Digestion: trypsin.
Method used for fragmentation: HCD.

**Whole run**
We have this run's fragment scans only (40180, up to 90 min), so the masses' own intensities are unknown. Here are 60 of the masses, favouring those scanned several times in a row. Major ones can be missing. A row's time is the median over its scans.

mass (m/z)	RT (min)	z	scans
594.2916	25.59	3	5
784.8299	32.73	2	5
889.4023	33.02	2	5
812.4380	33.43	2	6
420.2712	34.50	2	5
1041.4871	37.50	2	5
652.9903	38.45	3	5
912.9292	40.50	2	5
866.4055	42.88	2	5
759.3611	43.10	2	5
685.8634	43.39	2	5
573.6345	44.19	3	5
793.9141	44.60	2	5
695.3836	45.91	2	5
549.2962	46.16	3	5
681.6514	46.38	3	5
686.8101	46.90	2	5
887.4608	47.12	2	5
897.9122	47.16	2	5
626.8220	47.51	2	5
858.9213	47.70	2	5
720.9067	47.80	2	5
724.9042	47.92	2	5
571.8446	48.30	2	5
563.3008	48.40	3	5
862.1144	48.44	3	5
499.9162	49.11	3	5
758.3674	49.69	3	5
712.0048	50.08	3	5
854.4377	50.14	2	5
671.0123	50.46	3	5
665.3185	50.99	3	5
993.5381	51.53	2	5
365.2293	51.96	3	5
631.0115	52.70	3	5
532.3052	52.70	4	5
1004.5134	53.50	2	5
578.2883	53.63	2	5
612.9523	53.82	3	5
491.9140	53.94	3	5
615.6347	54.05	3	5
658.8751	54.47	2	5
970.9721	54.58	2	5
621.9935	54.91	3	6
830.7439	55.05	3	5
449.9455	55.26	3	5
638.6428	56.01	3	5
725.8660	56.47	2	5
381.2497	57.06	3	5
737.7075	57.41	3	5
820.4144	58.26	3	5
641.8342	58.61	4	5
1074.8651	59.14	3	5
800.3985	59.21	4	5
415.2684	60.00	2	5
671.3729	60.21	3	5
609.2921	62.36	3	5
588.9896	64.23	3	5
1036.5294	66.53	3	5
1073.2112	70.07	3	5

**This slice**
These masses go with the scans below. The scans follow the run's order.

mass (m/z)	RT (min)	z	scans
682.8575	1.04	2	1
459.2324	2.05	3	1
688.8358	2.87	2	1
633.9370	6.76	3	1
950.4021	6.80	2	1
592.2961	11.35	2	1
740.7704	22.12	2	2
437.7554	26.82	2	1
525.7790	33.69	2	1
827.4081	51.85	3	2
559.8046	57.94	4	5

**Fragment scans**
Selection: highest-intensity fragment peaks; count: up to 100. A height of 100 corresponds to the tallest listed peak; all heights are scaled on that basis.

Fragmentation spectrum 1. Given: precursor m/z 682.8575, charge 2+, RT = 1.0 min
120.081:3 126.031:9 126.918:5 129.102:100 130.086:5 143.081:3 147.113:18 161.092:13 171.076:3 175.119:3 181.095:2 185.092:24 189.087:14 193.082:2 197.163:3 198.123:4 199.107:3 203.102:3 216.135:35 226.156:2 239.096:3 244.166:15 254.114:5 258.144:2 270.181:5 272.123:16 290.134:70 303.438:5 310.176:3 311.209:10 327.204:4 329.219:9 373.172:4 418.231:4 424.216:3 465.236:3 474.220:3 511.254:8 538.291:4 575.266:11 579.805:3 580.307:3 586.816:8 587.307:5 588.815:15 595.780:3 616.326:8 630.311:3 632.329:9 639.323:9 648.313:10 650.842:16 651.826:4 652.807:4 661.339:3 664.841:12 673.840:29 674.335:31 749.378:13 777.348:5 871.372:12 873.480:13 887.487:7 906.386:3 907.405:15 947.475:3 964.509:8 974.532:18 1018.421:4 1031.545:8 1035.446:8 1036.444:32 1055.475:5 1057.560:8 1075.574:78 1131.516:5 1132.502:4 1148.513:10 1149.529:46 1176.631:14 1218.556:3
Peak labels: 161.092: a2; 171.076: b2-H2O; 181.095: PT-H2O internal; 185.092: PS internal; 189.087: b2; 193.082: y2; 199.107: PT internal; 203.102: TT internal; 226.156: KP internal; 272.123: b3-H2O; 290.134: b3; 327.204: PTK internal; 373.172: b4-H2O; 418.231: y4; 465.236: b9-H2O(2+); 474.220: b5-H2O; 538.291: b10(2+); 575.266: b6-H2O; 579.805: y11-H2O(2+); 580.307: y11-NH3(2+); 586.816: b11(2+); 588.815: y11(2+); 616.326: y6; 632.329: y12(2+); 674.335: precursor-NH3(2+); 749.378: b7; 873.480: y8; 947.475: b9; 974.532: y9; 1057.560: b10-H2O; 1075.574: b10; 1176.631: y11
Putative peptide: TSTTTTRPTKPSS, 99%

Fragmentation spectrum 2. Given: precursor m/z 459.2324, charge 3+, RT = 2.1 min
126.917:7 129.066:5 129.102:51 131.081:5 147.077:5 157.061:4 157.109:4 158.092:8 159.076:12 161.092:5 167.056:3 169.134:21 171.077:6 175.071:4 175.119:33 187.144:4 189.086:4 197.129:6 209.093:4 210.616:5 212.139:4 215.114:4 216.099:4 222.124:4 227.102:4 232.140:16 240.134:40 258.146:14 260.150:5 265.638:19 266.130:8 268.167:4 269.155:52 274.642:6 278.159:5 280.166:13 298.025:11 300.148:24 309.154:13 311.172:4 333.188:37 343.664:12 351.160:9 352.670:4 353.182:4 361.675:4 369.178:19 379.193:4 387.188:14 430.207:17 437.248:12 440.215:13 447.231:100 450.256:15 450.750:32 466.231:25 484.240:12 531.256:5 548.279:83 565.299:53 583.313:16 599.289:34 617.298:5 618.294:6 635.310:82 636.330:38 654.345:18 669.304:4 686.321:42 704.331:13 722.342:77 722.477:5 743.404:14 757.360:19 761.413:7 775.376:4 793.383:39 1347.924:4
Peak labels: 131.081: AS-CO internal; 147.077: SS-CO internal; 157.061: SS-H2O internal; 157.109: y1-H2O; 158.092: y1-NH3; 159.076: AS internal; 161.092: ST-CO internal; 169.134: PV-CO internal; 171.077: ST-H2O internal; 175.071: SS internal; 175.119: y1; 189.086: ST internal; 197.129: PV internal; 209.093: EP-H2O internal; 215.114: y2-NH3; 216.099: TN internal; 227.102: EP internal; 232.140: y2; 240.134: b2-H2O; 258.146: b2; 265.638: y5-H2O(2+); 266.130: y5-NH3(2+); 268.167: PVA internal; 274.642: y5(2+); 309.154: y6-H2O(2+); 333.188: y3; 352.670: y7-H2O(2+); 361.675: y7(2+); 369.178: b3-H2O; 387.188: b3; 430.207: y4-NH3; 447.231: y4; 466.231: b4-H2O; 484.240: b4; 531.256: y5-NH3; 548.279: y5; 565.299: b5-H2O; 583.313: b5; 617.298: y6-H2O; 635.310: y6; 636.330: b6-H2O; 654.345: b6; 704.331: y7-H2O; 722.342: y7; 775.376: y8-H2O; 793.383: y8
Putative peptide: EKEPVASSTNTGR, 99%

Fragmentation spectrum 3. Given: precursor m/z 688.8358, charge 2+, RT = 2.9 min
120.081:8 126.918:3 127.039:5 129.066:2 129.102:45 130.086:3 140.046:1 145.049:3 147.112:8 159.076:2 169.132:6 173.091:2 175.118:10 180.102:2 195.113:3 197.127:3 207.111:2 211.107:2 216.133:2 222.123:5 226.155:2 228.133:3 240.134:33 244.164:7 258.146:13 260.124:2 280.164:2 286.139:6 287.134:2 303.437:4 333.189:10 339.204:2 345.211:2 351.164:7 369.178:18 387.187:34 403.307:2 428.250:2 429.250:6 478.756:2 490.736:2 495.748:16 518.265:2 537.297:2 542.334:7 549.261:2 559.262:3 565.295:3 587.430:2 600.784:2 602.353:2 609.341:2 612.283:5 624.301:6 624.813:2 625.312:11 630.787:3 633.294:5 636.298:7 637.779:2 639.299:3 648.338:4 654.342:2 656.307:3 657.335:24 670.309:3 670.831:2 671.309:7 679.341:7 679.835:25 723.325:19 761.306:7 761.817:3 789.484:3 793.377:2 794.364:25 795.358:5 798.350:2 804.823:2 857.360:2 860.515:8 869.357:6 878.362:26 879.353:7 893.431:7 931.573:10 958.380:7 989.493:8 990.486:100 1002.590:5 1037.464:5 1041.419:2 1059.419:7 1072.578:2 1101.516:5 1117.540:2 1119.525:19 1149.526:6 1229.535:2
Compared with scan 2, this peptide measures about 0.98 Da heavier. The peaks in common include that scan's b2, b3, b6, y1 and y3. Shifted by that mass: scan 2's y5 to 549.261, y6 to 636.298, y7 to 723.325, y8 to 794.364.
Peak labels: 159.076: AS internal; 169.132: PV-CO internal; 175.118: y1; 197.127: PV internal; 240.134: b2-H2O; 258.146: b2; 333.189: y3; 369.178: b3-H2O; 387.187: b3; 495.748: y10(2+); 549.261: y5; 565.295: b5-H2O; 636.298: y6; 654.342: b6; 679.835: precursor-H2O(2+); 723.325: y7; 794.364: y8; 893.431: y9; 990.486: y10; 1101.516: y11-H2O; 1119.525: y11
Putative peptide: EKEPVASSTN(+0.98)TGR, 95%

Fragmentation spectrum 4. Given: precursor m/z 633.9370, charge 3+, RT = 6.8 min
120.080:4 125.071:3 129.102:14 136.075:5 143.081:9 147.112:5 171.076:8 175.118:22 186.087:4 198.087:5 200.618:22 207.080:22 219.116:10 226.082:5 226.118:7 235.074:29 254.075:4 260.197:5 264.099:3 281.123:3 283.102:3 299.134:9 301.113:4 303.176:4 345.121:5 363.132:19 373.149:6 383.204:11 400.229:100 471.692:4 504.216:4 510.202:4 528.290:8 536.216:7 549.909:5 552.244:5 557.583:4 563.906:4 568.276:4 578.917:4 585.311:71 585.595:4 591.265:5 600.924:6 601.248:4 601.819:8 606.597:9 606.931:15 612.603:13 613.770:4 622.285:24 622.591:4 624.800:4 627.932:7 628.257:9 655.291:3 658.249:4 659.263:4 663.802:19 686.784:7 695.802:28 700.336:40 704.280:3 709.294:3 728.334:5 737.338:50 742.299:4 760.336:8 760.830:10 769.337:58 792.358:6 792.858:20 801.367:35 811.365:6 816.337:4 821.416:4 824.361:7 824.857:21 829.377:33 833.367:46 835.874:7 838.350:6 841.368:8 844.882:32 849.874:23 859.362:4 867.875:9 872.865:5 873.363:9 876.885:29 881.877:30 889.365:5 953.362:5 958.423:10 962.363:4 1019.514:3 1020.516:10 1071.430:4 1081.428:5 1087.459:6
Peak labels: 120.080: immonium F; 171.076: b2-CH4SO; 175.118: y1; 186.087: GQ internal; 200.618: y3(2+); 207.080: a2; 226.118: QP internal; 235.074: b2; 299.134: b3-CH4SO; 301.113: DGQ internal; 303.176: y2; 345.121: b3-H2O; 363.132: b3; 383.204: y3-NH3; 400.229: y3; 471.692: b7(2+); 510.202: b4; 528.290: y4; 536.216: b8(2+); 568.276: y5-NH3; 585.311: y5; 612.603: precursor-CH4SO(3+); 613.770: y10-NH3(2+); 622.285: y10(2+); 627.932: precursor-H2O(3+); 628.257: precursor-NH3(3+); 658.249: b10(2+); 663.802: y11-CH4SO(2+); 695.802: y11(2+); 700.336: y6; 737.338: y12-CH4SO(2+); 760.336: y12-H2O(2+); 760.830: y12-NH3(2+); 769.337: y12(2+); 801.367: y13-CH4SO(2+); 811.365: y7-H2O; 824.361: y13-H2O(2+); 824.857: y13-NH3(2+); 829.377: y7; 833.367: y13(2+); 844.882: y14-CH4SO(2+); 867.875: y14-H2O(2+); 876.885: y14(2+); 958.423: y8; 1071.430: b8; 1087.459: y9
Putative peptide: M(+15.99)SQFM(+15.99)REEEDGQPQR, 99%

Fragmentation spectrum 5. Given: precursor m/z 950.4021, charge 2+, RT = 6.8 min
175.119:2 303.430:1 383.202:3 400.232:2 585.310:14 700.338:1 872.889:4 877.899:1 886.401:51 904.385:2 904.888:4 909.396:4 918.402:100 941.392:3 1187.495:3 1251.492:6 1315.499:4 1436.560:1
The same neutral mass as scan 4, in a different charge state and at about the same time. Shared peaks include scan 4's y1, y3, y5 and y6.
Peak labels: 175.119: y1; 383.202: y3-NH3; 400.232: y3; 585.310: y5; 700.338: y6; 918.402: precursor-CH4SO(2+); 941.392: precursor-H2O(2+); 1251.492: b10-CH4SO; 1315.499: b10
Putative peptide: M(+15.99)SQFM(+15.99)REEEDGQPQR, 90%

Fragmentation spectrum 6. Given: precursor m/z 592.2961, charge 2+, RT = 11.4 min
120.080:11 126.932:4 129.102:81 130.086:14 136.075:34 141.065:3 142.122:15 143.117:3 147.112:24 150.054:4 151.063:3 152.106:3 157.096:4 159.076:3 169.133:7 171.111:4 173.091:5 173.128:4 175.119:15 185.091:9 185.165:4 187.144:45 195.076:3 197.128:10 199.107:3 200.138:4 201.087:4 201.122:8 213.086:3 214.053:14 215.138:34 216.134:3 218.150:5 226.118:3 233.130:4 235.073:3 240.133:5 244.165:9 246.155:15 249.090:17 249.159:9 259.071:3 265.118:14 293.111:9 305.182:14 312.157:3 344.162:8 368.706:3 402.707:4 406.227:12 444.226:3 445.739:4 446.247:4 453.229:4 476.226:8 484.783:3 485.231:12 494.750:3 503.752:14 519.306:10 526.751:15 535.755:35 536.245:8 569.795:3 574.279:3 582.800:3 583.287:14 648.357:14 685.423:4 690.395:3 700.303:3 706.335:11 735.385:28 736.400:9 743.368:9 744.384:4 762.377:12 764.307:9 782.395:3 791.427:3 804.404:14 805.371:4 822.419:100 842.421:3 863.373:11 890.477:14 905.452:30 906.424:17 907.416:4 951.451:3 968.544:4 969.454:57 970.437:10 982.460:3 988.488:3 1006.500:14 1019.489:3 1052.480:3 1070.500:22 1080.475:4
Peak labels: 129.102: y1-H2O; 130.086: y1-NH3; 141.065: SA-H2O internal; 147.112: y1; 159.076: SA internal; 187.144: a2; 197.128: b2-H2O; 200.138: y2-H2O; 201.122: y2-NH3; 215.138: b2; 218.150: y2; 235.073: M(+15.99)S internal; 249.090: TM(+15.99) internal; 305.182: y3; 344.162: b3-H2O; 402.707: y8-H2O(2+); 406.227: y4; 453.229: y9-CH4SO(2+); 476.226: y9-H2O(2+); 485.231: y9(2+); 503.752: y10-CH4SO(2+); 526.751: y10-H2O(2+); 535.755: y10(2+); 583.287: precursor-H2O(2+); 648.357: y6; 735.385: y7; 804.404: y8-H2O; 822.419: y8; 905.452: y9-CH4SO; 951.451: y9-H2O; 969.454: y9; 1006.500: y10-CH4SO; 1070.500: y10
Putative peptide: ITM(+15.99)SSELTSAK, 99%

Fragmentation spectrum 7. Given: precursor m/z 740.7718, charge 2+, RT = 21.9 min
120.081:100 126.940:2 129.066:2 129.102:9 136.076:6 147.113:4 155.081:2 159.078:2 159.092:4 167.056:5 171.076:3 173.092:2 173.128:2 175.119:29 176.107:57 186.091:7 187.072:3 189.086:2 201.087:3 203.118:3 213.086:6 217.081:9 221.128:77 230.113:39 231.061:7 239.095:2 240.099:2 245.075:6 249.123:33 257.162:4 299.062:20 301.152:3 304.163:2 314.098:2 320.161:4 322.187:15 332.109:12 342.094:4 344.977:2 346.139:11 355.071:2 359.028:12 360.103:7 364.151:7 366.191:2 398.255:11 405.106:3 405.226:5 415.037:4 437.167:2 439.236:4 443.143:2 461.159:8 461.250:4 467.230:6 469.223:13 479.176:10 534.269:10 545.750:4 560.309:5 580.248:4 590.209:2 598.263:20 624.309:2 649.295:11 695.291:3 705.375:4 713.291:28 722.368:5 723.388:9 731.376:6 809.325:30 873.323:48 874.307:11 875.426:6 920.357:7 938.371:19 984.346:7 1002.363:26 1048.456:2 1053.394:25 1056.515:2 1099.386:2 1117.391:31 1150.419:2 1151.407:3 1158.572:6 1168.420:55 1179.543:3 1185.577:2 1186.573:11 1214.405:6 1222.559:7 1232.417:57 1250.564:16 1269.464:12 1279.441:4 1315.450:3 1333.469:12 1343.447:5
Peak labels: 120.081: immonium F; 175.119: y1; 189.086: TD-CO internal; 217.081: TD internal; 221.128: a2; 231.061: DD internal; 245.075: DE internal; 249.123: b2; 314.098: TDD-H2O internal; 322.187: y2; 332.109: TDD internal; 342.094: DDE-H2O internal; 346.139: b3-H2O; 360.103: DDE internal; 364.151: b3; 405.106: DEC(+57.02) internal; 405.226: y3-CH4SO; 437.167: y6(2+); 469.223: y3; 479.176: b4; 534.269: y4-CH4SO; 590.209: b5-H2O; 598.263: y4; 649.295: y5-CH4SO; 713.291: y5; 809.325: y6-CH4SO; 873.323: y6; 938.371: y7-CH4SO; 984.346: y7-H2O; 1002.363: y7; 1053.394: y8-CH4SO; 1099.386: y8-H2O; 1117.391: y8; 1168.420: y9-CH4SO; 1214.405: y9-H2O; 1232.417: y9; 1269.464: y10-CH4SO; 1315.450: y10-H2O; 1333.469: y10
Putative peptide: FTDDEC(+57.02)DEM(+15.99)FR, 99%

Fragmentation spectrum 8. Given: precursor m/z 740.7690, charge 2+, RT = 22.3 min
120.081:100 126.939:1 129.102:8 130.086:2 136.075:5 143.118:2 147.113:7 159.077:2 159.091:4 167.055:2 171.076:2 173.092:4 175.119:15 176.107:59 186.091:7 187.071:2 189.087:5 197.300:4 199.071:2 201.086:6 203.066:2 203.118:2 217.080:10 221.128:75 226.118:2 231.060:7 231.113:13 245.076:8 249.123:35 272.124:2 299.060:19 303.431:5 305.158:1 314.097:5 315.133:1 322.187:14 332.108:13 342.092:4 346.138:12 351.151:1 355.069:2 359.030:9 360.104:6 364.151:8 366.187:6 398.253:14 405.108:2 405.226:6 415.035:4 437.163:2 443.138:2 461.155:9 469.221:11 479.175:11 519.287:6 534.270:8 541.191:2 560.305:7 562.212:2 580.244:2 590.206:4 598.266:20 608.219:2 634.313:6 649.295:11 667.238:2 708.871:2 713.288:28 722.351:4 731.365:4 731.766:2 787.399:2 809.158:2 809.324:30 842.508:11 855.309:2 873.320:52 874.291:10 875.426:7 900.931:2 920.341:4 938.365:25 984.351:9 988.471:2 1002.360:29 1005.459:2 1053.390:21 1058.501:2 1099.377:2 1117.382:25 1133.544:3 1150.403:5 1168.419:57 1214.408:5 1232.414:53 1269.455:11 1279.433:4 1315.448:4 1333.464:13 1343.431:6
The same precursor as scan 7 and at about the same time. The peaks in common include that scan's y4, y5, y6, y6(2+), y7, y8, y9 and y10.
Peak labels: 120.081: immonium F; 175.119: y1; 189.087: TD-CO internal; 199.071: TD-H2O internal; 203.066: DD-CO internal; 217.080: TD internal; 221.128: a2; 231.060: DD internal; 231.113: b2-H2O; 245.076: DE internal; 249.123: b2; 305.158: y2-NH3; 314.097: TDD-H2O internal; 322.187: y2; 332.108: TDD internal; 342.092: DDE-H2O internal; 346.138: b3-H2O; 360.104: DDE internal; 364.151: b3; 405.108: DEC(+57.02) internal; 405.226: y3-CH4SO; 437.163: y6(2+); 469.221: y3; 479.175: b4; 590.206: b5-H2O; 598.266: y4; 608.219: b5; 649.295: y5-CH4SO; 667.238: y10(2+); 713.288: y5; 731.766: precursor-H2O(2+); 809.324: y6-CH4SO; 855.309: y6-H2O; 873.320: y6; 938.365: y7-CH4SO; 984.351: y7-H2O; 1002.360: y7; 1053.390: y8-CH4SO; 1099.377: y8-H2O; 1117.382: y8; 1168.419: y9-CH4SO; 1214.408: y9-H2O; 1232.414: y9; 1315.448: y10-H2O; 1333.464: y10
Putative peptide: FTDDEC(+57.02)DEM(+15.99)FR, 99%

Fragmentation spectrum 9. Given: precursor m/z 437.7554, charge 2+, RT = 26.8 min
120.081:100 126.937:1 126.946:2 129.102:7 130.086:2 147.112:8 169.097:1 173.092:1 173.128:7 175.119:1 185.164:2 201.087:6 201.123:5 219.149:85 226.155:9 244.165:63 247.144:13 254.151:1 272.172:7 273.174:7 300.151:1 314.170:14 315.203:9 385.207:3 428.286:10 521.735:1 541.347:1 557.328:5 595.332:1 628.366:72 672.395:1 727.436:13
Peak labels: 120.081: immonium F; 129.102: y1-H2O; 130.086: y1-NH3; 147.112: y1; 169.097: AP internal; 173.092: AE-CO internal; 201.087: AE internal; 219.149: a2; 226.155: y2-H2O; 244.165: y2; 247.144: b2; 314.170: AEL internal; 315.203: y3; 385.207: AELA internal; 428.286: y4; 557.328: y5; 628.366: y6; 727.436: y7
Putative peptide: FVAELAPK, 99%

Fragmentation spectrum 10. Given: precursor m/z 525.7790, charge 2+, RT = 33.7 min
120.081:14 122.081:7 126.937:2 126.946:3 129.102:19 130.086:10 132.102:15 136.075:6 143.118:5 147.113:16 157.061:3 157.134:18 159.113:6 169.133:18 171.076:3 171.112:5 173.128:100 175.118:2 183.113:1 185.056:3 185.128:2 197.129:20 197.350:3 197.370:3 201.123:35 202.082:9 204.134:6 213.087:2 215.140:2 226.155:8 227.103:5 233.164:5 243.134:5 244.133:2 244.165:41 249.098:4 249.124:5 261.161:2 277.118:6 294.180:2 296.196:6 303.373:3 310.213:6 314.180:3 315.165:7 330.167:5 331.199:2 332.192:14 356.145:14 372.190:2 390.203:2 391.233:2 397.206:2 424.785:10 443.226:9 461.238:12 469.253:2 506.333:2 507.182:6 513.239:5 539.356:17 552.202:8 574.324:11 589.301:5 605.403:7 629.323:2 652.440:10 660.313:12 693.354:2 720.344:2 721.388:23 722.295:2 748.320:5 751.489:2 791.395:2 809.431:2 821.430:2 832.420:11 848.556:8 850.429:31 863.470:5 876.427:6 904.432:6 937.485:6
Peak labels: 120.081: immonium F; 129.102: y1-H2O; 130.086: y1-NH3; 147.113: y1; 173.128: a2; 183.113: b2-H2O; 201.123: b2; 204.134: y2; 215.140: LE-CO internal; 233.164: FL-CO internal; 243.134: LE internal; 249.124: EF-CO internal; 261.161: FL internal; 277.118: EF internal; 314.180: y3-H2O; 315.165: y3-NH3; 330.167: b3; 332.192: y3; 372.190: LEF-H2O internal; 390.203: LEF internal; 443.226: y4-H2O; 461.238: y4; 574.324: y5; 721.388: y6; 832.420: y7-H2O; 850.429: y7; 904.432: b8
Putative peptide: SLEFLEQGK, 99%

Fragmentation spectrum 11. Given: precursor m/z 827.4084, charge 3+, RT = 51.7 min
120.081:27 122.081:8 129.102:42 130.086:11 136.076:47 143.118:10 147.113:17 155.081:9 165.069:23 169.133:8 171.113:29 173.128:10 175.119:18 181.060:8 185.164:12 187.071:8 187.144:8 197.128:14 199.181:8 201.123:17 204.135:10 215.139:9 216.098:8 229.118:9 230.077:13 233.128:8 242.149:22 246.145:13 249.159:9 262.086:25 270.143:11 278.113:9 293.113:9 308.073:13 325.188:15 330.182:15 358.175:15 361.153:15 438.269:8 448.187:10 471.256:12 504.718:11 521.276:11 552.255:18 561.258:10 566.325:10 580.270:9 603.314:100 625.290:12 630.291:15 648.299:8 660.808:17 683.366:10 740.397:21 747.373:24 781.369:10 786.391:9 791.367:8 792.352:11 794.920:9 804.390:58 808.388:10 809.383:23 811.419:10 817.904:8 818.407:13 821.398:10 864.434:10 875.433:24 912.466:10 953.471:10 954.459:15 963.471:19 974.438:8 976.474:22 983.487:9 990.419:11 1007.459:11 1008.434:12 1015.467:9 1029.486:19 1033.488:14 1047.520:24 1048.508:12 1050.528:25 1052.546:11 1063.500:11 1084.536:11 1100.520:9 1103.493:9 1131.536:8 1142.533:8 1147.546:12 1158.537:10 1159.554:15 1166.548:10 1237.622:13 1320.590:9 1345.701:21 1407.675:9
Peak labels: 129.102: y1-H2O; 130.086: y1-NH3; 147.113: y1; 262.086: b2; 361.153: b3; 448.187: b4; 521.276: y4; 630.291: b6-H2O; 648.299: b6; 740.397: y7-CH4SO; 747.373: y6; 786.391: y7-H2O; 792.352: b8; 804.390: y7; 821.398: precursor-H2O(3+); 875.433: y8; 976.474: y9; 990.419: b10-H2O; 1008.434: b10; 1029.486: y10-H2O; 1047.520: y10; 1103.493: b11-H2O; 1320.590: b13
Putative peptide: NM(+15.99)VSSIGSDTIQAIATAGPEM(+15.99)QVK, 99%

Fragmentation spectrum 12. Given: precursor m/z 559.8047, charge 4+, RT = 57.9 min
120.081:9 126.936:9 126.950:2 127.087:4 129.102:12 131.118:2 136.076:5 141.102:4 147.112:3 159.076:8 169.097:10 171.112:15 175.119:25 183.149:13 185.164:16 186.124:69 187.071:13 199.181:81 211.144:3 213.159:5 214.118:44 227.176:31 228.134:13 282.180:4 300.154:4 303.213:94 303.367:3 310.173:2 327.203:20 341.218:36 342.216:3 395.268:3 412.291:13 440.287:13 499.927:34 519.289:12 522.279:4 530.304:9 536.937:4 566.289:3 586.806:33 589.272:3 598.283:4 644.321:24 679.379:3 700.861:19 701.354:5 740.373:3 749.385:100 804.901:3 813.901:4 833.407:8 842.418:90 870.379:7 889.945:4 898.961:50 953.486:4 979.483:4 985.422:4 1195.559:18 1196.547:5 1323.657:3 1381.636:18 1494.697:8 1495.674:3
Peak labels: 159.076: GE-CO internal; 171.112: IG internal; 175.119: y1; 183.149: PI-CO internal; 185.164: VI-CO internal; 186.124: NV-CO internal; 187.071: GE internal; 199.181: a2; 211.144: PI internal; 213.159: VI internal; 214.118: NV internal; 227.176: b2; 228.134: IN internal; 300.154: IGE internal; 303.213: y2; 327.203: INV internal; 341.218: b3; 412.291: a4; 440.287: b4; 499.927: y13(3+); 519.289: y4; 522.279: y9(2+); 586.806: y10(2+); 644.321: y11(2+); 700.861: y12(2+); 749.385: y13(2+); 804.901: y14-H2O(2+); 813.901: y14(2+); 833.407: y15-H2O(2+); 842.418: y15(2+); 898.961: y16(2+)
Putative peptide: IINVIGEPIDERGPVDTDKR, 99%

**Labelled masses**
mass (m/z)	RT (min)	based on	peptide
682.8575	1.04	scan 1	TSTTTTRPTKPSS
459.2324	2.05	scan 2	EKEPVASSTNTGR
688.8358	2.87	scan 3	EKEPVASSTN(+0.98)TGR
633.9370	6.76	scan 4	M(+15.99)SQFM(+15.99)REEEDGQPQR
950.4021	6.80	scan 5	M(+15.99)SQFM(+15.99)REEEDGQPQR
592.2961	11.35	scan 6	ITM(+15.99)SSELTSAK
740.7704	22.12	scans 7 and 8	FTDDEC(+57.02)DEM(+15.99)FR
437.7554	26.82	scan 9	FVAELAPK
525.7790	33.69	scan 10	SLEFLEQGK
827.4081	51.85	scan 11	NM(+15.99)VSSIGSDTIQAIATAGPEM(+15.99)QVK
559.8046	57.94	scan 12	IINVIGEPIDERGPVDTDKR